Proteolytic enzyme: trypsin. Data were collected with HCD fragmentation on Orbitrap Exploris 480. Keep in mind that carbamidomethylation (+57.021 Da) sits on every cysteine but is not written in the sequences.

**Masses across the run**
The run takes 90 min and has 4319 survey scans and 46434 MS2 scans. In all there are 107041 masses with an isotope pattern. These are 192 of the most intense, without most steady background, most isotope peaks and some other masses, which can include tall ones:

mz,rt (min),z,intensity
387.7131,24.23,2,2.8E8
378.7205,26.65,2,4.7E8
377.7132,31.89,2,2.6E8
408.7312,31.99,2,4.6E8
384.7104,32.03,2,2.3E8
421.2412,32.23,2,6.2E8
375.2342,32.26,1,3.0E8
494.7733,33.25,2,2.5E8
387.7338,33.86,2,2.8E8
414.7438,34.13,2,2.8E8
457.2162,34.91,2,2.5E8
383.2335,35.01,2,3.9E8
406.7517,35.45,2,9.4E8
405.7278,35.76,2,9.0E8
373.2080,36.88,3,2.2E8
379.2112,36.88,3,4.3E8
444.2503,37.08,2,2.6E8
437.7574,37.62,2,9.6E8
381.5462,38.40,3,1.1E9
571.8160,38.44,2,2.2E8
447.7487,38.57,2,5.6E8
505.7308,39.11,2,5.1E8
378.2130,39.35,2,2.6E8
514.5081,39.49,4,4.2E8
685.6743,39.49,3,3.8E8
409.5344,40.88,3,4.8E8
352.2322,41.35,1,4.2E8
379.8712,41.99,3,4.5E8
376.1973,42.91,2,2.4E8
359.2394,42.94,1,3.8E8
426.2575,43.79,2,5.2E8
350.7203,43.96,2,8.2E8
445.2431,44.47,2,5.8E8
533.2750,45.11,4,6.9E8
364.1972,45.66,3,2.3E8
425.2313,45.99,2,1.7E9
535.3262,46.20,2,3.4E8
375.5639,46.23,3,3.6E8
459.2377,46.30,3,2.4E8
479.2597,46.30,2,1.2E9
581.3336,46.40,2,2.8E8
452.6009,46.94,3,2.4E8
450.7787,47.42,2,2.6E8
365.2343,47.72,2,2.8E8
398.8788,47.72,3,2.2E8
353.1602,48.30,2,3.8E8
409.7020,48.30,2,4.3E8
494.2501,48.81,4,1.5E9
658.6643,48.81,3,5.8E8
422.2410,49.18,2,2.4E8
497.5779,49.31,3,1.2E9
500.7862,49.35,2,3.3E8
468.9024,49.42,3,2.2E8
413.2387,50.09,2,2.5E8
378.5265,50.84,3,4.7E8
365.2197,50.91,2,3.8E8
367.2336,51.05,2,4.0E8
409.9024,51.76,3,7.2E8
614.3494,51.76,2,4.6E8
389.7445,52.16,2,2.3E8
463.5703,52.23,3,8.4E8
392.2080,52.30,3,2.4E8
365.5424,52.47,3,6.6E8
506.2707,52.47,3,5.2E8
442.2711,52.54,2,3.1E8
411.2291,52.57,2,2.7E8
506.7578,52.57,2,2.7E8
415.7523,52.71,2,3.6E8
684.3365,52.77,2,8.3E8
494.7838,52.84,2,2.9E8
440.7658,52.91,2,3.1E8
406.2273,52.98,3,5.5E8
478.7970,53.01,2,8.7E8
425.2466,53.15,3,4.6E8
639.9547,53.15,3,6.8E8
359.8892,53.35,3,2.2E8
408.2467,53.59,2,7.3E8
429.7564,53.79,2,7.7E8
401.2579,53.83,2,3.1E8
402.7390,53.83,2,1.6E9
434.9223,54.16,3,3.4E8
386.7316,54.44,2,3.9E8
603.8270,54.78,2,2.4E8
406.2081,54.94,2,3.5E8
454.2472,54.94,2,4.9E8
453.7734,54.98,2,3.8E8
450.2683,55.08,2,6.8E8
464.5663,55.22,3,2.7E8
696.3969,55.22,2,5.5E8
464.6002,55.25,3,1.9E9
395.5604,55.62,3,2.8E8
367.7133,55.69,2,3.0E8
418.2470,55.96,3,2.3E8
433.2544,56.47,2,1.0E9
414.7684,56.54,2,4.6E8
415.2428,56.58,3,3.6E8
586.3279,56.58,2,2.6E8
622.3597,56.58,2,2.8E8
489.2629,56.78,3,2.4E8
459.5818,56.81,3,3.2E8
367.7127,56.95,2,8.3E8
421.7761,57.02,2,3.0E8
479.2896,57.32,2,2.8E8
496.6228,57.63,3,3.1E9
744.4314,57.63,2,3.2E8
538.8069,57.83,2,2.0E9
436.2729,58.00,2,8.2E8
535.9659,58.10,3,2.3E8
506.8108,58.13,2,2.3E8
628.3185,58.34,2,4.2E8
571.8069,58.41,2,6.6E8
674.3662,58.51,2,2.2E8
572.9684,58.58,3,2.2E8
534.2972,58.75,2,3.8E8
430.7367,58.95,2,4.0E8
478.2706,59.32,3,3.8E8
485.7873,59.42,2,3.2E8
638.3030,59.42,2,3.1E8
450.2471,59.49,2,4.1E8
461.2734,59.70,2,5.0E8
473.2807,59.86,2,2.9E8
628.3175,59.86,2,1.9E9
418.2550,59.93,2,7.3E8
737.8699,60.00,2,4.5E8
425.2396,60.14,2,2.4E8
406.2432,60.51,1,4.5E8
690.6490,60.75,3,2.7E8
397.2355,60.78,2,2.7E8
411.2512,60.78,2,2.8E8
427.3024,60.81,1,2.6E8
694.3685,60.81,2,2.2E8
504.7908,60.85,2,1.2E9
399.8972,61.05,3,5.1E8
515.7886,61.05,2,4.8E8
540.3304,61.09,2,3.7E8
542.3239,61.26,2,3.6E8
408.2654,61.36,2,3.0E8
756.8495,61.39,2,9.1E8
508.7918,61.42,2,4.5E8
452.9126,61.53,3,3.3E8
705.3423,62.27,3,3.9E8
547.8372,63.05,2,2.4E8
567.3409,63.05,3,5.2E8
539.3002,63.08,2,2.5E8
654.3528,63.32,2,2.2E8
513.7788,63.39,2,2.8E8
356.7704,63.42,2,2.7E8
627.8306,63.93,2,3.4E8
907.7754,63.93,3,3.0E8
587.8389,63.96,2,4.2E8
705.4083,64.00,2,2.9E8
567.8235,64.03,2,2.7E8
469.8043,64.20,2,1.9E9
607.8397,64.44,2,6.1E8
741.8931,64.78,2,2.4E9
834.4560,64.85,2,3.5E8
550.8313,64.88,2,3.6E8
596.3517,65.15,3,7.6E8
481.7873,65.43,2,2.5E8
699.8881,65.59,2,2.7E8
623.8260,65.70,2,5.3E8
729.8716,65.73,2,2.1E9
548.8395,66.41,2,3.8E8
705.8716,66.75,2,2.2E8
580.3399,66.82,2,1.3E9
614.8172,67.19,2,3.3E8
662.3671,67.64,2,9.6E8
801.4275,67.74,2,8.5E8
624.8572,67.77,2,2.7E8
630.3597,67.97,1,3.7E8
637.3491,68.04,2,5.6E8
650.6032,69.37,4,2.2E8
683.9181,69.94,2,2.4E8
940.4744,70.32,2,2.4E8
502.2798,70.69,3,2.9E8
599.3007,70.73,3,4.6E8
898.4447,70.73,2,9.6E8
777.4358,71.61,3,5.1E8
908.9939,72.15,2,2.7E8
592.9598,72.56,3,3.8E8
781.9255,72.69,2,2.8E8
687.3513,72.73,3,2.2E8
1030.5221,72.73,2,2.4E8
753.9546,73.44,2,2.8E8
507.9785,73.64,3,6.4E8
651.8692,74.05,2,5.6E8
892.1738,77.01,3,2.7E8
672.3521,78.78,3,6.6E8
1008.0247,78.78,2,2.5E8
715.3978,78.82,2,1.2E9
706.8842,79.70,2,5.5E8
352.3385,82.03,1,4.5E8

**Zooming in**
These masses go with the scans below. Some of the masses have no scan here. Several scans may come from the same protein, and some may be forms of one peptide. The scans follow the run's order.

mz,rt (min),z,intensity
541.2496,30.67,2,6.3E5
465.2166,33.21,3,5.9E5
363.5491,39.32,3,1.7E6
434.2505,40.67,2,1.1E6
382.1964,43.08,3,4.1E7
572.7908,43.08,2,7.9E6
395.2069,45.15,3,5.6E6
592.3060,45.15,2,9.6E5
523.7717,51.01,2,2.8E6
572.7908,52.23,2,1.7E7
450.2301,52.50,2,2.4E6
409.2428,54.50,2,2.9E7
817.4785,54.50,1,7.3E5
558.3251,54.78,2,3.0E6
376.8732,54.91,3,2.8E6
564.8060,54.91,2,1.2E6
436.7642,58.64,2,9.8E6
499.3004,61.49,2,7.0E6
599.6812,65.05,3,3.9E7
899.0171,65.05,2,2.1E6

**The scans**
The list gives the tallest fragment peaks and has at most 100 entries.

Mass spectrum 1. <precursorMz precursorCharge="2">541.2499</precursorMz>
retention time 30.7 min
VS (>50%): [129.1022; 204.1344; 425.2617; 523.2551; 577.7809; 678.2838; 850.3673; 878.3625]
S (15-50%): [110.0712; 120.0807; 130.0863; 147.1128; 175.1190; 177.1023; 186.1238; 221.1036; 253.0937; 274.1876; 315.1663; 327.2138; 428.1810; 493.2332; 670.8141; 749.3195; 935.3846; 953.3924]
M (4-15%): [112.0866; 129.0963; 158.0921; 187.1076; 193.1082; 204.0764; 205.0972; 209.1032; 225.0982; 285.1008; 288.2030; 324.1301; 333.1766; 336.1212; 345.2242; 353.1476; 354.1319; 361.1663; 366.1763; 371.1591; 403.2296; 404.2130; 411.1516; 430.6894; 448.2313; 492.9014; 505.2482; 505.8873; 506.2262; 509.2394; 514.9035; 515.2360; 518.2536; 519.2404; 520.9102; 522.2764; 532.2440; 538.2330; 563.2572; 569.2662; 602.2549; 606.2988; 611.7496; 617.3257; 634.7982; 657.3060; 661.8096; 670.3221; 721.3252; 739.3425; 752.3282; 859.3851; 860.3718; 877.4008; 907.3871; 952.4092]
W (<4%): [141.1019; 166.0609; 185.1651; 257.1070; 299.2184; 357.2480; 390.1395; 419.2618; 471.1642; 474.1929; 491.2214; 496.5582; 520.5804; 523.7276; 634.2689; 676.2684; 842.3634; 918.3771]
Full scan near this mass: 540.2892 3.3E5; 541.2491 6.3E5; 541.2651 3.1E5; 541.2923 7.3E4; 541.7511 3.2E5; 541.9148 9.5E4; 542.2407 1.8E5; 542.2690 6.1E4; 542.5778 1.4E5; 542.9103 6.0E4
Peaks accounted for: none
Plausible peptides: unassigned

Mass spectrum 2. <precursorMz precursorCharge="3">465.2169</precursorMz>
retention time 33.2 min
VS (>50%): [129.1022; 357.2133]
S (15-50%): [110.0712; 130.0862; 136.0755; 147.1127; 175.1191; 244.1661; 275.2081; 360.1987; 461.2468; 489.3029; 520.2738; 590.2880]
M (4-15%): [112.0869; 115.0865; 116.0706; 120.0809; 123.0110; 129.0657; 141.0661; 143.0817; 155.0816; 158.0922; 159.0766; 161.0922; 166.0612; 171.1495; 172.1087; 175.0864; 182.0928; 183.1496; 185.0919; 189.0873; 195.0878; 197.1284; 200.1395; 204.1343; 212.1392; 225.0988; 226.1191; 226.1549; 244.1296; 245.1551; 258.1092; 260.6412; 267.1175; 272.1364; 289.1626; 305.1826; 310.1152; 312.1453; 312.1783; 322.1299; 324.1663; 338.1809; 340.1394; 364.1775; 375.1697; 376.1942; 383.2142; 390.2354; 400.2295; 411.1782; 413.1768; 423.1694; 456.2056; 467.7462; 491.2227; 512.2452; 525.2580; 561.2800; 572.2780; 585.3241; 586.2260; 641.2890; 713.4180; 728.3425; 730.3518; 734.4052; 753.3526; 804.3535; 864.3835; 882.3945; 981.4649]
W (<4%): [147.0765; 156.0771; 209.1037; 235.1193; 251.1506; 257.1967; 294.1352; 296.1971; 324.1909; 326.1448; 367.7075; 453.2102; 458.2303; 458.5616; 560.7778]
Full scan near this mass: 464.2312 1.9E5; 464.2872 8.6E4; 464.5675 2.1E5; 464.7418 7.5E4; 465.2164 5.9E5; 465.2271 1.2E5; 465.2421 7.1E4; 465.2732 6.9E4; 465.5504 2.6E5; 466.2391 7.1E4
Peaks accounted for: 110.0712 is imm(H), 112.0869 is imm(R-NH3), 136.0755 is imm(Y), 158.0922 is y(1)-NH3+, 161.0922 is a(2)+, 175.1191 is y(1)+, 189.0873 is b(2)+, 258.1092 is b(3)-H2O+, 272.1364 is y(2)-NH3+, 289.1626 is y(2)+, 312.1453 is b(6)-H2O++, 324.1663 is int. SHV, 326.1448 is int. TSH, 360.1987 is y(3)+, 413.1768 is b(4)+, 453.2102 is int. SHVE, 461.2468 is y(4)+, 512.2452 is b(5)+, 572.2780 is y(5)-H2O+, 590.2880 is y(5)+, 641.2890 is b(6)+, 753.3526 is y(6)+, 804.3535 is b(7)+, 864.3835 is y(7)-H2O+, 882.3945 is y(7)+, 981.4649 is y(8)+
Plausible peptides:
* STSHVEYETANR: 99%

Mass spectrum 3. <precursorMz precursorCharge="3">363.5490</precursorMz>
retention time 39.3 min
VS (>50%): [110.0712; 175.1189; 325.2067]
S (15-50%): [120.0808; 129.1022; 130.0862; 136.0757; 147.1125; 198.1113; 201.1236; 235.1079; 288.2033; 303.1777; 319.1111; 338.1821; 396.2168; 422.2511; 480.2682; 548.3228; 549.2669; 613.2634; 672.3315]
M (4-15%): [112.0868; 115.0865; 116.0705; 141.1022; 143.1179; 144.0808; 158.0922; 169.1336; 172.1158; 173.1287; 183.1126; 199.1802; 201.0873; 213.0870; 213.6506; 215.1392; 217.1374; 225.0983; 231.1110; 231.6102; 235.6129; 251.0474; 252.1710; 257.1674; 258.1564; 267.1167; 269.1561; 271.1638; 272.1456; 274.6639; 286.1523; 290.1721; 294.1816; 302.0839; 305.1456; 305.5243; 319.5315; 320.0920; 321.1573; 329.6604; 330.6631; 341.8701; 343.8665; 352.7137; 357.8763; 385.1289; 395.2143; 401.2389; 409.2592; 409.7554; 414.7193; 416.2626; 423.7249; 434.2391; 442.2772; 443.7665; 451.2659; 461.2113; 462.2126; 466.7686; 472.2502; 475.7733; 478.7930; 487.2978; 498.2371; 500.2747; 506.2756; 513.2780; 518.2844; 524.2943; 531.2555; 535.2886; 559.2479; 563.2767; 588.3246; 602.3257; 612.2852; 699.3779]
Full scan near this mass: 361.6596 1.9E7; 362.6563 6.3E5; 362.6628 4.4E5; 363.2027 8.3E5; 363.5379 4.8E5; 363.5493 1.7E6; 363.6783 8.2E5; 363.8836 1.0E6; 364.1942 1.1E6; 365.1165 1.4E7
Peaks accounted for: 112.0868 is imm(R-NH3), 136.0757 is imm(Y), 158.0922 is y(1)-NH3+, 175.1189 is y(1)+, 201.1236 is a(2)+, 271.1638 is b(4)++, 274.6639 is y(4)++, 321.1573 is y(2)-NH3+, 325.2067 is y(7)+++, 338.1821 is y(2)+, 352.7137 is y(5)++, 357.8763 is precursor-NH3+++, 422.2511 is y(6)-NH3++, 434.2391 is y(3)-NH3+, 451.2659 is y(3)+, 478.7930 is y(7)-NH3++, 524.2943 is b(4)-NH3+, 548.3228 is y(4)+
Plausible peptides:
* DLRRPIYR: 99%
Protein: S-adenosylmethionine synthase (metK, A0A857DKX2)

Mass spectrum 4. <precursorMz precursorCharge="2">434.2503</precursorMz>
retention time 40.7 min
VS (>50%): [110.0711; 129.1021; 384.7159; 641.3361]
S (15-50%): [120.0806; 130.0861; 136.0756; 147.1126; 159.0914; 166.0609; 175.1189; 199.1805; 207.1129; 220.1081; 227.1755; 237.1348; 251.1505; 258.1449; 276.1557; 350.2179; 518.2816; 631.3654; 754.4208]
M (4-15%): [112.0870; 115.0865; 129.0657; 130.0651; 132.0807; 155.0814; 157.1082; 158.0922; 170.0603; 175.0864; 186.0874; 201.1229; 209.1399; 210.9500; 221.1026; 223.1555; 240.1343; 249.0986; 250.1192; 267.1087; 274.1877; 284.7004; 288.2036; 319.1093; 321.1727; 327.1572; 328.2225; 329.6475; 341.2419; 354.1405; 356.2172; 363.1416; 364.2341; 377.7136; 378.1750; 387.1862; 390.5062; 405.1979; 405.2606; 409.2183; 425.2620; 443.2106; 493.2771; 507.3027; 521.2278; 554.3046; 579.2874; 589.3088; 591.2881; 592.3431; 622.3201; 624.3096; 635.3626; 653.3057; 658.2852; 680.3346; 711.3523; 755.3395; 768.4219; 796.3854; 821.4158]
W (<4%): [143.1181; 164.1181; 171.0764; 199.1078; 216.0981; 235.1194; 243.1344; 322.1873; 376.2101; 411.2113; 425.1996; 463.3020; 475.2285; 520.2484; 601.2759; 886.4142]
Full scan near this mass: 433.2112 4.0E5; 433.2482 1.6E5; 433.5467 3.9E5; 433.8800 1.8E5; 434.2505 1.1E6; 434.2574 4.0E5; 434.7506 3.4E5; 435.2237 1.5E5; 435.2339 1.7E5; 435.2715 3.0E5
Peaks accounted for: 110.0711 is imm(H), 129.1021 is y(1)-H2O+, 130.0861 is y(1)-NH3+, 147.1126 is y(1)+, 209.1399 is a(2)+, 237.1348 is b(2)+, 258.1449 is y(2)-H2O+, 276.1557 is y(2)+, 350.2179 is b(3)+, 356.2172 is int. LLE, 364.2341 is int. HLL, 384.7159 is y(6)++, 387.1862 is y(3)-H2O+, 405.1979 is y(3)+, 463.3020 is b(4)+, 493.2771 is int. HLLE, 518.2816 is y(4)+, 592.3431 is b(5)+, 631.3654 is y(5)+, 768.4219 is y(6)+
Plausible peptides:
* VHLLEEK: 99%

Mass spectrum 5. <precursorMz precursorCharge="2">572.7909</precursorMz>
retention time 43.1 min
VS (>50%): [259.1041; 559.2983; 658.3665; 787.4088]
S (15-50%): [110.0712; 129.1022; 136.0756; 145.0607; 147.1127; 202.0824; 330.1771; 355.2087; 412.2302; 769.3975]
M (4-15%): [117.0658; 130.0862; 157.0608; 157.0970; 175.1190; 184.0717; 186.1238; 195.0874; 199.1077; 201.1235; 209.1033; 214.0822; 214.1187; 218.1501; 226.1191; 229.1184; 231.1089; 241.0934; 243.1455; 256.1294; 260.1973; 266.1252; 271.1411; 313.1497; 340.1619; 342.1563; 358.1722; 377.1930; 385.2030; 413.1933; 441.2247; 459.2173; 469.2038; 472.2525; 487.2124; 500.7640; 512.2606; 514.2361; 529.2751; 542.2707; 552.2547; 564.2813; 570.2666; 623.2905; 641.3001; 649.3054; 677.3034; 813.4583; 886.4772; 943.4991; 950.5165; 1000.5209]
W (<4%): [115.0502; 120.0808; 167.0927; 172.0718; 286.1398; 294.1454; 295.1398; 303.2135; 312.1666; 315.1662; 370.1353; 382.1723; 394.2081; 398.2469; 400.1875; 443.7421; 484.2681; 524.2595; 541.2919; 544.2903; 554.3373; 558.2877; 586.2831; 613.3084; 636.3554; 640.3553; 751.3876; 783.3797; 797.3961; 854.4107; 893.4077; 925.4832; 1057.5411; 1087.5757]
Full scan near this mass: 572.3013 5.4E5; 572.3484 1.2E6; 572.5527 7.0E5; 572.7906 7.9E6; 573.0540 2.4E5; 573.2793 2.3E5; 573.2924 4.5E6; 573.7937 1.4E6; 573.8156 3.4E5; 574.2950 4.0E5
Peaks accounted for: 110.0712 is imm(H), 115.0502 is int. GG, 117.0658 is a(2)+, 120.0808 is imm(F), 129.1022 is y(1)-H2O+, 130.0862 is y(1)-NH3+, 145.0607 is b(2)+, 147.1127 is y(1)+, 157.0970 is int. GV, 167.0927 is int. GH-CO, 172.0718 is int. GGG, 184.0717 is b(3)-H2O+, 195.0874 is int. GH, 201.1235 is y(2)-NH3+, 202.0824 is b(3)+, 209.1033 is int. HA, 214.1187 is int. GGV, 218.1501 is y(2)+, 229.1184 is int. VE, 231.1089 is a(4)+, 241.0934 is b(4)-H2O+, 259.1041 is b(4)+, 266.1252 is int. GHA, 271.1411 is int. GGGV, 286.1398 is int. GVE, 330.1771 is a(5)+, 340.1619 is b(5)-H2O+, 342.1563 is int. FGH, 355.2087 is y(3)+, 358.1722 is b(5)+, 385.2030 is y(7)-H2O++, 394.2081 is y(7)++, 412.2302 is y(4)+, 413.1933 is int. FGHA, 441.2247 is int. VFGH, 443.7421 is y(8)++, 459.2173 is a(6)+, 469.2038 is b(6)-H2O+, 472.2525 is y(9)++, 487.2124 is b(6)+, 500.7640 is y(10)++, 529.2751 is y(11)++, 542.2707 is y(5)-NH3+, 558.2877 is a(7)+, 559.2983 is y(5)+, 564.2813 is precursor-NH3++, 586.2831 is b(7)+, 658.3665 is y(6)+, 769.3975 is y(7)-H2O+, 787.4088 is y(7)+, 886.4772 is y(8)+, 925.4832 is y(9)-H2O+, 943.4991 is y(9)+, 1000.5209 is y(10)+, 1057.5411 is y(11)+
Plausible peptides:
* SGGGVEVFGHAK: 99%

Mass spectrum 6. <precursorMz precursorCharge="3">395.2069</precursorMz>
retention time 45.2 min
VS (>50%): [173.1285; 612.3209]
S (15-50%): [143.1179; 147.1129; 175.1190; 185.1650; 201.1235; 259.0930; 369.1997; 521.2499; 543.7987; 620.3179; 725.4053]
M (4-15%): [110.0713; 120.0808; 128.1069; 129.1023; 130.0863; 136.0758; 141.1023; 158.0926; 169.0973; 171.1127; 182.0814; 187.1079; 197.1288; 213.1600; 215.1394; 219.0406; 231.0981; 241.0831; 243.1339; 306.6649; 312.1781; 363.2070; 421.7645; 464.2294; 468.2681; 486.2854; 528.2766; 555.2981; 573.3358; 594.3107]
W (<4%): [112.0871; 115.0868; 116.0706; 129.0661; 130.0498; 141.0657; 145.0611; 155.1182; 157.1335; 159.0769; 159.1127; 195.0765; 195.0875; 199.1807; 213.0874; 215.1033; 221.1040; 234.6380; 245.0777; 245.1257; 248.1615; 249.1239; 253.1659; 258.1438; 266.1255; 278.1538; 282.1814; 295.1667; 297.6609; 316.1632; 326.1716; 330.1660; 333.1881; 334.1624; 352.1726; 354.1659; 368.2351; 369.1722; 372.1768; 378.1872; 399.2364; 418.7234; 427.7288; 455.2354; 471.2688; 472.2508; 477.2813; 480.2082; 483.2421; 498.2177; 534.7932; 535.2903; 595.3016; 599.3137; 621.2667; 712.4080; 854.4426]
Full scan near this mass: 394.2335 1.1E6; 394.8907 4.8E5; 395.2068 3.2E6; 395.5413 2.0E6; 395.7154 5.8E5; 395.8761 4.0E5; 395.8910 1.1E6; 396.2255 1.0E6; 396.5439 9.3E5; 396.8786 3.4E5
Peaks accounted for: 110.0713 is imm(H), 112.0871 is imm(R-NH3), 143.1179 is int. IG-CO, 145.0611 is int. GS, 158.0926 is y(1)-NH3+, 159.1127 is int. SV-CO, 169.0973 is int. SV-H2O, 171.1127 is int. IG, 173.1285 is a(2)+, 175.1190 is y(1)+, 187.1079 is int. SV, 195.0875 is int. GH, 201.1235 is b(2)+, 215.1394 is int. LE-CO, 231.0981 is int. EE-CO, 234.6380 is y(4)++, 241.0831 is int. EE-H2O, 243.1339 is int. LE, 258.1438 is int. IGS, 259.0930 is int. EE, 278.1538 is y(5)++, 297.6609 is y(6)-H2O++, 306.6649 is y(6)++, 312.1781 is y(2)+, 330.1660 is b(3)+, 352.1726 is y(3)-NH3+, 354.1659 is int. LEE-H2O, 363.2070 is y(7)++, 369.1997 is y(3)+, 372.1768 is int. LEE, 418.7234 is y(8)-H2O++, 427.7288 is y(8)++, 468.2681 is y(4)+, 483.2421 is y(9)-H2O++, 555.2981 is y(5)+, 594.3107 is y(6)-H2O+, 612.3209 is y(6)+, 725.4053 is y(7)+, 854.4426 is y(8)+
Plausible peptides:
* SLEEIGSVGHR: 99%

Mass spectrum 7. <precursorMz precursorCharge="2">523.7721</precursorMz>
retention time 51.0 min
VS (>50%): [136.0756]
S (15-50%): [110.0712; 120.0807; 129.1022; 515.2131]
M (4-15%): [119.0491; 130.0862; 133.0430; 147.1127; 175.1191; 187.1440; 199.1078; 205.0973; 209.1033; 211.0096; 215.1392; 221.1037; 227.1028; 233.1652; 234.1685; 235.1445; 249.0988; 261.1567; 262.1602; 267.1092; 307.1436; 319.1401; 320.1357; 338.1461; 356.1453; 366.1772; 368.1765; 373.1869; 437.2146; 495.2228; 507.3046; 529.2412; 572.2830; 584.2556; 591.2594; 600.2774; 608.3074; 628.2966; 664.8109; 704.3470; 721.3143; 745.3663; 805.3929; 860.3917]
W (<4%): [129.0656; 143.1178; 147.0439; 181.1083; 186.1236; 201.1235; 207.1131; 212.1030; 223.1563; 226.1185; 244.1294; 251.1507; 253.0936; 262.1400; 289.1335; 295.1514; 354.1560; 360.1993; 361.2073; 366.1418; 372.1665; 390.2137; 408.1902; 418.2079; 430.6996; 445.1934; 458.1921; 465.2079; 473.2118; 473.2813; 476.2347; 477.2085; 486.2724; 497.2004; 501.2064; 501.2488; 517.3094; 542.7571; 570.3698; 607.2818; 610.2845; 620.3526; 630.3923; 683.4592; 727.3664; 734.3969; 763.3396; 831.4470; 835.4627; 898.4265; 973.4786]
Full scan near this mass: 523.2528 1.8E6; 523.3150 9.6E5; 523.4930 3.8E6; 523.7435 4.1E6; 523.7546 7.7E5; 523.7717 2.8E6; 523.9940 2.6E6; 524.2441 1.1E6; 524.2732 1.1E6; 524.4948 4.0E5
Peaks accounted for: 129.0656 is b(2)+, 129.1022 is y(1)-H2O+, 130.0862 is y(1)-NH3+, 147.1127 is y(1)+, 244.1294 is y(2)-H2O+, 262.1400 is y(2)+, 361.2073 is y(3)+, 476.2347 is y(4)+, 591.2594 is y(5)+, 704.3470 is y(6)+, 805.3929 is y(7)+
Plausible peptides:
* AGITIDDVDK: 90%

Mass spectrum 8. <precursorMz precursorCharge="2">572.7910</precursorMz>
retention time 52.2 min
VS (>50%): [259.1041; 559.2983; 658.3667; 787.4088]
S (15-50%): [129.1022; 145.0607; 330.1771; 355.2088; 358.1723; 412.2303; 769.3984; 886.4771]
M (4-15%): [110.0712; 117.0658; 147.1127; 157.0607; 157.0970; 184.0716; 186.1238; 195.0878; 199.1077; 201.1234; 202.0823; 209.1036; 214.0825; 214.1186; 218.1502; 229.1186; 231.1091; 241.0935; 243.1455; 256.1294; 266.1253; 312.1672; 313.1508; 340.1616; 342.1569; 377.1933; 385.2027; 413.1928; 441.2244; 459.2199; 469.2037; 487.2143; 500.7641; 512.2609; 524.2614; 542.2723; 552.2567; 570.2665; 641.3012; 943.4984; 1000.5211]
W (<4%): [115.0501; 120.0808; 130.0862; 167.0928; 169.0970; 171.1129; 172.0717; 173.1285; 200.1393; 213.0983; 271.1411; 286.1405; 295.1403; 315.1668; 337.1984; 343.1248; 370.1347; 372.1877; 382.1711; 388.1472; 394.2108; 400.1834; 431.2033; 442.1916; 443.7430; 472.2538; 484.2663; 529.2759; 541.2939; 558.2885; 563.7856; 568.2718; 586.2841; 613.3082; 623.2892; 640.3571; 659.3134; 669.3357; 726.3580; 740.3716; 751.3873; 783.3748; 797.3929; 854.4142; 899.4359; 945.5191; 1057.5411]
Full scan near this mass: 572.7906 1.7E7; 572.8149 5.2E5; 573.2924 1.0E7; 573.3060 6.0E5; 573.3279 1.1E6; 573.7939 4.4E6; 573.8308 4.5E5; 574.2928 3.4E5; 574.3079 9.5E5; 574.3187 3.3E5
The same precursor as scan 5, but 9 min later. Shared peaks include that scan's y(8)+, y(8)++, y(9)+, y(9)++, y(10)+, y(10)++, y(11)+ and y(11)++.
Peaks accounted for: 110.0712 is imm(H), 115.0501 is int. GG, 117.0658 is a(2)+, 120.0808 is imm(F), 129.1022 is y(1)-H2O+, 130.0862 is y(1)-NH3+, 145.0607 is b(2)+, 147.1127 is y(1)+, 157.0970 is int. GV, 167.0928 is int. GH-CO, 172.0717 is int. GGG, 184.0716 is b(3)-H2O+, 195.0878 is int. GH, 200.1393 is y(2)-H2O+, 201.1234 is y(2)-NH3+, 202.0823 is b(3)+, 209.1036 is int. HA, 214.1186 is int. GGV, 218.1502 is y(2)+, 229.1186 is int. VE, 231.1091 is a(4)+, 241.0935 is b(4)-H2O+, 259.1041 is b(4)+, 266.1253 is int. GHA, 271.1411 is int. GGGV, 286.1405 is int. GVE, 330.1771 is a(5)+, 337.1984 is y(3)-H2O+, 340.1616 is b(5)-H2O+, 342.1569 is int. FGH, 355.2088 is y(3)+, 358.1723 is b(5)+, 385.2027 is y(7)-H2O++, 394.2108 is y(7)++, 412.2303 is y(4)+, 413.1928 is int. FGHA, 441.2244 is int. VFGH, 443.7430 is y(8)++, 459.2199 is a(6)+, 469.2037 is b(6)-H2O+, 472.2538 is y(9)++, 487.2143 is b(6)+, 500.7641 is y(10)++, 529.2759 is y(11)++, 542.2723 is y(5)-NH3+, 558.2885 is a(7)+, 559.2983 is y(5)+, 563.7856 is precursor-H2O++, 568.2718 is b(7)-H2O+, 586.2841 is b(7)+, 658.3667 is y(6)+, 769.3984 is y(7)-H2O+, 787.4088 is y(7)+, 886.4771 is y(8)+, 943.4984 is y(9)+, 1000.5211 is y(10)+, 1057.5411 is y(11)+
Plausible peptides:
* SGGGVEVFGHAK: 99%

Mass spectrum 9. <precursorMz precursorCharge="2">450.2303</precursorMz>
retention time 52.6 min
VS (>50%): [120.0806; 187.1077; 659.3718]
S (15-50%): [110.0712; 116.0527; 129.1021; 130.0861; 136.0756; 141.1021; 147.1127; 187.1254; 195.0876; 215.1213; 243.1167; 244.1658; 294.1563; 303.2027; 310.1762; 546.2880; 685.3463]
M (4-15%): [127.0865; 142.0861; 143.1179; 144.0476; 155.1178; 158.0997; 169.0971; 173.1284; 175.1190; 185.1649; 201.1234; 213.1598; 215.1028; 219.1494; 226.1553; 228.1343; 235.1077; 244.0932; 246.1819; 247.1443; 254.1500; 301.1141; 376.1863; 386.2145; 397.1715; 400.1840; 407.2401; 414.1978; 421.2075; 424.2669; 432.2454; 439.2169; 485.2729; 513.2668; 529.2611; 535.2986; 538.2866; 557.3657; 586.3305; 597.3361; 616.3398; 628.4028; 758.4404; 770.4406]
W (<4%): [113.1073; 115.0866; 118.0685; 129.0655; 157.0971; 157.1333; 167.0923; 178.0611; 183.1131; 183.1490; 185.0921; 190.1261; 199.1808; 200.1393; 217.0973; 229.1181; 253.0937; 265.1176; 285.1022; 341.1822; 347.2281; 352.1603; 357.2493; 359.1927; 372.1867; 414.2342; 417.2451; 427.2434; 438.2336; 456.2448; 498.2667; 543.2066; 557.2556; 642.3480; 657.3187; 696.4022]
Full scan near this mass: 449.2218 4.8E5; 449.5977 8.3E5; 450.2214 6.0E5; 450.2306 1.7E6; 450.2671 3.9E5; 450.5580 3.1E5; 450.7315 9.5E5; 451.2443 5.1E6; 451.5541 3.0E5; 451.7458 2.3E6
Peaks accounted for: 120.0806 is imm(F), 129.1021 is y(1)-H2O+, 130.0861 is y(1)-NH3+, 136.0756 is imm(Y), 147.1127 is y(1)+, 187.1077 is a(2)+, 215.1028 is b(2)+, 310.1762 is y(2)+, 376.1863 is int. FVE, 421.2075 is y(3)-H2O+, 439.2169 is y(3)+, 538.2866 is y(4)+
Plausible peptides:
* DVFVEYK: 98%
Likely also present: GHVIQPSASLIPK (3+), giving 195.0876 is b(2)+, 244.1658 is y(2)+, 294.1563 is b(3)+, 357.2493 is y(3)+, 407.2401 is b(4)+, 535.2986 is b(5)+, 557.3657 is y(5)+, 628.4028 is y(6)+

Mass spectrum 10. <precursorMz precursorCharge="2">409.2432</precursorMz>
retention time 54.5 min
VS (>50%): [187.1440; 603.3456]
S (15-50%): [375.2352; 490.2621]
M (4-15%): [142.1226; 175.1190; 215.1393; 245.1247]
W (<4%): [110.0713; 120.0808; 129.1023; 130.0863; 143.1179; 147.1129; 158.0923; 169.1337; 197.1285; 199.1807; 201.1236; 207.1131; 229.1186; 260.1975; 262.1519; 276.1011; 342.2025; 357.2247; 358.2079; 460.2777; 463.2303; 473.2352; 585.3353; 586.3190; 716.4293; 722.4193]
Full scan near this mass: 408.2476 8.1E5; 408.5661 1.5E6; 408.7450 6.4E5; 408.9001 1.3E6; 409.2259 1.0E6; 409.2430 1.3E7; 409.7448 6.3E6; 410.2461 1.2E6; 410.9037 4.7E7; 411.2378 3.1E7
Peaks accounted for: 158.0923 is y(1)-NH3+, 175.1190 is y(1)+, 187.1440 is a(2)+, 197.1285 is b(2)-H2O+, 201.1236 is int. SI, 215.1393 is b(2)+, 229.1186 is int. ID, 342.2025 is int. LID, 357.2247 is y(3)-H2O+, 358.2079 is y(3)-NH3+, 375.2352 is y(3)+, 473.2352 is y(4)-NH3+, 490.2621 is y(4)+, 585.3353 is y(5)-H2O+, 586.3190 is y(5)-NH3+, 603.3456 is y(5)+, 716.4293 is y(6)+
Plausible peptides:
* TLIDSIR: 95%

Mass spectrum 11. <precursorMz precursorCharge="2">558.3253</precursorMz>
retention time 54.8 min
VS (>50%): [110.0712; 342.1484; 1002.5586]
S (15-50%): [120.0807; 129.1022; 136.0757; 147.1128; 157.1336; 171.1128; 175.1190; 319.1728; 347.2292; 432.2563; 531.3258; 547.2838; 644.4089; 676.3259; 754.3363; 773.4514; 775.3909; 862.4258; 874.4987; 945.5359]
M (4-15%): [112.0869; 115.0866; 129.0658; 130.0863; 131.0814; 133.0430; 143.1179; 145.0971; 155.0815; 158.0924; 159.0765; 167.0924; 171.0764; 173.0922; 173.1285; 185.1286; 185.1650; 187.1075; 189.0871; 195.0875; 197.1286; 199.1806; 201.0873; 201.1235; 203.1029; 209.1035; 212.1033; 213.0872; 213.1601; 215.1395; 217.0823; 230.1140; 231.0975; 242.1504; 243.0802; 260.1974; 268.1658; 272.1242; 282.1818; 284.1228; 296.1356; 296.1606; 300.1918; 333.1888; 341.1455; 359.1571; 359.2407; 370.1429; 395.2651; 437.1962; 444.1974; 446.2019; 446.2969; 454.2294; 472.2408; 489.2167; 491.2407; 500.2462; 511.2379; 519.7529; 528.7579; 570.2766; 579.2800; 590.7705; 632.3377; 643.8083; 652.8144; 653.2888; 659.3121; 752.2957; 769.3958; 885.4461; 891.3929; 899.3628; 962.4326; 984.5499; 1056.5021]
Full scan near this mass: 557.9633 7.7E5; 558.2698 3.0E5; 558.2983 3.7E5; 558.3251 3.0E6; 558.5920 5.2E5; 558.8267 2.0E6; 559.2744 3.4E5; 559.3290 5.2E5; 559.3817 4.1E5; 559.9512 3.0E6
Peaks accounted for: 112.0869 is imm(R-NH3), 143.1179 is a(2)+, 158.0924 is y(1)-NH3+, 171.1128 is b(2)+, 175.1190 is y(1)+, 212.1033 is int. GAT-H2O, 230.1140 is int. GAT, 242.1504 is b(3)+, 319.1728 is y(3)+, 359.1571 is int. GATE, 432.2563 is y(4)+, 454.2294 is b(5)-H2O+, 472.2408 is b(5)+, 531.3258 is y(5)+, 644.4089 is y(6)+, 773.4514 is y(7)+, 874.4987 is y(8)+, 945.5359 is y(9)+, 984.5499 is y(10)-H2O+, 1002.5586 is y(10)+
Plausible peptides:
* IGATEIVIGSR: 99%

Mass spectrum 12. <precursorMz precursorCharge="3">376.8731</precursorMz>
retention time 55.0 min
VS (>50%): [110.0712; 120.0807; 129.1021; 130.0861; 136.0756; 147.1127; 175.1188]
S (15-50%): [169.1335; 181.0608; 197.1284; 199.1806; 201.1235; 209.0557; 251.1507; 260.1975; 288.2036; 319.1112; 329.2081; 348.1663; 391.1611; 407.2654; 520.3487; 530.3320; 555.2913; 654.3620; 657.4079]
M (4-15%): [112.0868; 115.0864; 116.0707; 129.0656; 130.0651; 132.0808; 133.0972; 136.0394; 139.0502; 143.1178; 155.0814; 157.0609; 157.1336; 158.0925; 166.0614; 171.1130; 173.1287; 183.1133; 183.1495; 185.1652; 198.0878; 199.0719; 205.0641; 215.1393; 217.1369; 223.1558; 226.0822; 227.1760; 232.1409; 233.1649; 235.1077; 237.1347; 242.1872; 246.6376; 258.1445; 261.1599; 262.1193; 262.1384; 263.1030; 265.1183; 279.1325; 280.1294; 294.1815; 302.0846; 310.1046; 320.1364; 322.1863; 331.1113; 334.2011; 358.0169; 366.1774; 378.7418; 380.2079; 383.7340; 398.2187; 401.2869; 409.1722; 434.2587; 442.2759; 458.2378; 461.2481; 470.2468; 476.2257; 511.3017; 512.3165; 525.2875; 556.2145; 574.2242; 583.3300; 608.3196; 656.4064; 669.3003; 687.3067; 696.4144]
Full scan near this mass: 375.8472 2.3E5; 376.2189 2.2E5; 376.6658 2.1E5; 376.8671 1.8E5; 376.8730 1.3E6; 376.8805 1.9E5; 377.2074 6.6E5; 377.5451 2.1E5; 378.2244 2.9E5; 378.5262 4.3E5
Peaks accounted for: 110.0712 is imm(H), 120.0807 is imm(F), 129.1021 is y(1)-H2O+, 130.0861 is y(1)-NH3+, 147.1127 is y(1)+, 226.0822 is b(2)-H2O+, 242.1872 is y(2)-H2O+, 260.1975 is y(2)+, 329.2081 is y(5)++, 348.1663 is int. EVH-H2O, 366.1774 is int. EVH, 378.7418 is y(6)++, 398.2187 is int. HLF, 407.2654 is y(3)+, 434.2587 is y(7)-H2O++, 511.3017 is int. HLFL, 520.3487 is y(4)+, 657.4079 is y(5)+
Plausible peptides:
* ENEVHLFLK: 99%

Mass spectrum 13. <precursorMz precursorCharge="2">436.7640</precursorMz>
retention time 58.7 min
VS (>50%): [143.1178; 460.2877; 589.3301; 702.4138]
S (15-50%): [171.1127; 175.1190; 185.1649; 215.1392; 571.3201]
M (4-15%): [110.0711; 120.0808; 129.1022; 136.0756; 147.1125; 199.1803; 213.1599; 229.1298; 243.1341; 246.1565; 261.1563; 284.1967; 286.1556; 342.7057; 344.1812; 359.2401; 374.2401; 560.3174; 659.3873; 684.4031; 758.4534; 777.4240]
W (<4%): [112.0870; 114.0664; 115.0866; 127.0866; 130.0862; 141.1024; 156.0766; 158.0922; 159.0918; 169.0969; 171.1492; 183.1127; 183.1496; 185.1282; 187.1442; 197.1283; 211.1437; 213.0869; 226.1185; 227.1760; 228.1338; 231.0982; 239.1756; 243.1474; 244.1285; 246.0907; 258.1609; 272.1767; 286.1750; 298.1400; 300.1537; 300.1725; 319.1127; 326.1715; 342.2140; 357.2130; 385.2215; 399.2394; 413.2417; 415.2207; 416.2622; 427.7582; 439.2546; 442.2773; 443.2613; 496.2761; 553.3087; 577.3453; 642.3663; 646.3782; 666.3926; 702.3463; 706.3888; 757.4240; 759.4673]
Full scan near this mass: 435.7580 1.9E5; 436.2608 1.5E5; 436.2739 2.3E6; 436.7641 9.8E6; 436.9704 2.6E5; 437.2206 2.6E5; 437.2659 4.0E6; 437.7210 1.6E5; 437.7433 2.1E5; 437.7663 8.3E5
Peaks accounted for: 112.0870 is imm(R-NH3), 143.1178 is a(2)+, 158.0922 is y(1)-NH3+, 171.1127 is b(2)+, 175.1190 is y(1)+, 185.1282 is int. LA, 187.1442 is int. TL-CO, 197.1283 is int. TL-H2O, 199.1803 is int. LL-CO, 213.0869 is int. ET-H2O, 215.1392 is int. TL, 227.1760 is int. LL, 229.1298 is y(2)-NH3+, 231.0982 is int. ET, 243.1341 is int. LE, 246.1565 is y(2)+, 284.1967 is b(3)+, 286.1750 is int. TLA, 326.1715 is int. LET-H2O, 342.2140 is y(3)-NH3+, 342.7057 is y(6)-H2O++, 344.1812 is int. LET, 359.2401 is y(3)+, 413.2417 is b(4)+, 415.2207 is int. ETLA, 427.7582 is precursor-H2O++, 442.2773 is y(4)-H2O+, 443.2613 is y(4)-NH3+, 460.2877 is y(4)+, 496.2761 is b(5)-H2O+, 571.3201 is y(5)-H2O+, 589.3301 is y(5)+, 684.4031 is y(6)-H2O+, 702.4138 is y(6)+
Plausible peptides:
* GLLETLAR: 99%

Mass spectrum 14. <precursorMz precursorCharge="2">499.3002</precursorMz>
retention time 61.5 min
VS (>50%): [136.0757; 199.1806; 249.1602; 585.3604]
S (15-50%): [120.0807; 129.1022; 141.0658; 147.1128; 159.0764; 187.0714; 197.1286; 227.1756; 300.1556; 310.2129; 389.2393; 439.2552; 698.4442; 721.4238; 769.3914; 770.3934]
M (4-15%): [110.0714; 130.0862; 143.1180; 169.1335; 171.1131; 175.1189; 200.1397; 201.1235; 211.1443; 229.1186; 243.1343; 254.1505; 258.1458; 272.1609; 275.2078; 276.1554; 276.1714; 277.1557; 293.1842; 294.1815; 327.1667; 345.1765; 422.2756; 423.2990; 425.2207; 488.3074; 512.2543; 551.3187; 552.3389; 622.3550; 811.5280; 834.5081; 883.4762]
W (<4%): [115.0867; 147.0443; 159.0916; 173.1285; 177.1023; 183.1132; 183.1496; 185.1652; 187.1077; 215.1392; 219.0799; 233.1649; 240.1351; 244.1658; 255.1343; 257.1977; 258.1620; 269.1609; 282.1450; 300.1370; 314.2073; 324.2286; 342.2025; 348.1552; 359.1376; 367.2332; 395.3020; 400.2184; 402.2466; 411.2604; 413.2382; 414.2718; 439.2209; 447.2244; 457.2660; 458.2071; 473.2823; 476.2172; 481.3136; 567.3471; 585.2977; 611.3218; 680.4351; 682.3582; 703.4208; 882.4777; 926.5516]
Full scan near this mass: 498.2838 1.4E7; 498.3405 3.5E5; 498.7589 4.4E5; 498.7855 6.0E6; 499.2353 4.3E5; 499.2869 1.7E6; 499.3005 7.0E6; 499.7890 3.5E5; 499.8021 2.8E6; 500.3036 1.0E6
Peaks accounted for: 129.1022 is y(1)-H2O+, 130.0862 is y(1)-NH3+, 147.1128 is y(1)+, 159.0764 is a(2)+, 187.0714 is b(2)+, 258.1458 is y(2)-H2O+, 272.1609 is a(3)+, 276.1554 is y(2)+, 282.1450 is b(3)-H2O+, 293.1842 is y(5)++, 300.1556 is b(3)+, 310.2129 is int. LPV, 324.2286 is int. ILP, 342.2025 is int. DIL, 389.2393 is y(3)+, 413.2382 is b(4)+, 423.2990 is int. ILPV, 439.2552 is int. DILP, 488.3074 is y(4)+, 567.3471 is y(5)-H2O+, 585.3604 is y(5)+, 680.4351 is y(6)-H2O+, 698.4442 is y(6)+, 811.5280 is y(7)+, 926.5516 is y(8)+
Plausible peptides:
* ADILPVLEK: 99%
Protein: Chaperonin GroEL (groL, A0A857DKG4)

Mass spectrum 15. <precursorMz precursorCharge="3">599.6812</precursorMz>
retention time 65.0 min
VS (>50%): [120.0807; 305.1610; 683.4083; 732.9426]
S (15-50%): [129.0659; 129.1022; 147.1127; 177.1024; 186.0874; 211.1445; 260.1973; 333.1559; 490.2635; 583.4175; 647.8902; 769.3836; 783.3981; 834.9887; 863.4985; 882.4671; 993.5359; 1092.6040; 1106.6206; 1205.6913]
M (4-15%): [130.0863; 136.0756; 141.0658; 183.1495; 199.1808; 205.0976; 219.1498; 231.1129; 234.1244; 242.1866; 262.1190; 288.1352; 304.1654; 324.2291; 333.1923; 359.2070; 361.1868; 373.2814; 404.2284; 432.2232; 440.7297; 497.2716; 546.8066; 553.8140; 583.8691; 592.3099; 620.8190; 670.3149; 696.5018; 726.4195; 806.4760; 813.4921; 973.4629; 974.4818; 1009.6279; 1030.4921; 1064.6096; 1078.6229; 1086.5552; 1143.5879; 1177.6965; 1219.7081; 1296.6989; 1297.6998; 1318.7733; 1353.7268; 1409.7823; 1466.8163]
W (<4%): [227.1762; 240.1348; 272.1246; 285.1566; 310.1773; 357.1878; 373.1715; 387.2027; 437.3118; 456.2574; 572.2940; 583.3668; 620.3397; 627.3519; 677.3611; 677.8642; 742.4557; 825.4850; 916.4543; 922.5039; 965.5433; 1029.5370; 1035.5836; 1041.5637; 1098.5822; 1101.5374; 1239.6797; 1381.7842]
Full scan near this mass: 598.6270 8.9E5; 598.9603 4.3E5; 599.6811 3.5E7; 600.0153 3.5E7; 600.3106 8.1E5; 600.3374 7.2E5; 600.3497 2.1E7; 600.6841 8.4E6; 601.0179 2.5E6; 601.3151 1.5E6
Peaks accounted for: 120.0807 is imm(F), 129.0659 is b(2)+, 129.1022 is y(1)-H2O+, 130.0863 is y(1)-NH3+, 147.1127 is y(1)+, 177.1024 is int. GF-CO, 183.1495 is int. IP-CO, 186.0874 is b(3)+, 199.1808 is int. LI-CO, 205.0976 is int. GF, 211.1445 is int. IP, 227.1762 is int. LI, 242.1866 is y(2)-H2O+, 260.1973 is y(2)+, 262.1190 is int. GGF, 304.1654 is int. GFV, 305.1610 is a(4)+, 324.2291 is int. IPL, 333.1559 is b(4)+, 357.1878 is int. AER, 361.1868 is int. GGFV, 373.2814 is y(3)+, 404.2284 is a(5)+, 432.2232 is b(5)+, 437.3118 is int. IPLI, 456.2574 is int. VAER, 583.3668 is y(10)++, 583.4175 is y(5)+, 647.8902 is y(11)++, 683.4083 is y(12)++, 696.5018 is y(6)+, 732.9426 is y(13)++, 806.4760 is y(14)++, 834.9887 is y(15)++, 863.4985 is y(16)++, 1009.6279 is y(9)+, 1101.5374 is b(11)+
Plausible peptides:
* AGGFVAERPTDIPLILK: 99%

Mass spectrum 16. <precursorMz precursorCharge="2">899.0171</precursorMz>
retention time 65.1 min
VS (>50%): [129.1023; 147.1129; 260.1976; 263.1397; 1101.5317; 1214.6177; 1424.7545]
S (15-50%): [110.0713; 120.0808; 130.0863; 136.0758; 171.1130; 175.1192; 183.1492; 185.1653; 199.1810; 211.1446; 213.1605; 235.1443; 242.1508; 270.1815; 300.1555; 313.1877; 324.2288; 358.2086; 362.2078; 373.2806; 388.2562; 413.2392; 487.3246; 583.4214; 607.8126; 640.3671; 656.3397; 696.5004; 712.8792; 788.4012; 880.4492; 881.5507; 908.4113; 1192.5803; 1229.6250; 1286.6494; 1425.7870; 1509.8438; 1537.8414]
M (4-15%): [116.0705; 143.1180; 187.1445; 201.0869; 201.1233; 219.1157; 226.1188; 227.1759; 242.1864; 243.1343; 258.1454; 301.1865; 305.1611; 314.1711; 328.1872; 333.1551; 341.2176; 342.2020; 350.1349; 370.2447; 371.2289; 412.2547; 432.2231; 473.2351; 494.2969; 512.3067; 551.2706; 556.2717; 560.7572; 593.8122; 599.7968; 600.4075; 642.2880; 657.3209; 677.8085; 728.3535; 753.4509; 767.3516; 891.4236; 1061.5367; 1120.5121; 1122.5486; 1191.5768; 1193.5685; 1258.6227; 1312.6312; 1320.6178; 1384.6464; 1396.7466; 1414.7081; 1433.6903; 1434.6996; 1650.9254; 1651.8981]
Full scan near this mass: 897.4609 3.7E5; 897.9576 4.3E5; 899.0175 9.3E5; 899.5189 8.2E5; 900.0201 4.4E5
Same neutral mass as scan 15, in a different charge state and at about the same time. The peaks in common include that scan's b(4)+, b(5)+, b(11)+, y(1)+, y(2)+, y(3)+, y(5)+ and y(6)+.
Peaks accounted for: 120.0808 is imm(F), 129.1023 is y(1)-H2O+, 130.0863 is y(1)-NH3+, 147.1129 is y(1)+, 242.1864 is y(2)-H2O+, 260.1976 is y(2)+, 300.1555 is int. VAE, 305.1611 is a(4)+, 324.2288 is int. IPL, 333.1551 is b(4)+, 373.2806 is y(3)+, 432.2231 is b(5)+, 551.2706 is b(11)++, 583.4214 is y(5)+, 607.8126 is b(12)++, 656.3397 is b(13)++, 696.5004 is y(6)+, 712.8792 is b(14)++, 788.4012 is b(8)+, 1101.5317 is b(11)+, 1214.6177 is b(12)+, 1424.7545 is b(14)+, 1509.8438 is a(15)+, 1537.8414 is b(15)+, 1650.9254 is b(16)+
Plausible peptides:
* AGGFVAERPTDIPLILK: 99%

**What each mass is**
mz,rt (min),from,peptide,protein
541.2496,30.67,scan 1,unknown,-
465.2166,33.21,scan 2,STSHVEYETANR,-
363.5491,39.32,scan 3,DLRRPIYR,metK
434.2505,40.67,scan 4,VHLLEEK,-
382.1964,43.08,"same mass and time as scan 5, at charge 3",SGGGVEVFGHAK,-
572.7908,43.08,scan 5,SGGGVEVFGHAK,-
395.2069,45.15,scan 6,SLEEIGSVGHR,-
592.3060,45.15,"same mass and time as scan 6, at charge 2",SLEEIGSVGHR,-
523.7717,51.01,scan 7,AGITIDDVDK,-
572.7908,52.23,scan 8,SGGGVEVFGHAK,-
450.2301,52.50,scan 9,DVFVEYK,-
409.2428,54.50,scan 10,TLIDSIR,-
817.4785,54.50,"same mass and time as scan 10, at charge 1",TLIDSIR,-
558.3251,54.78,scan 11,IGATEIVIGSR,-
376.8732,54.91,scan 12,ENEVHLFLK,-
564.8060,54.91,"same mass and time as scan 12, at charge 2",ENEVHLFLK,-
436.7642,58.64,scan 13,GLLETLAR,-
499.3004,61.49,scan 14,ADILPVLEK,groL
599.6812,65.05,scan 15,AGGFVAERPTDIPLILK,-
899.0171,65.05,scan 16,AGGFVAERPTDIPLILK,-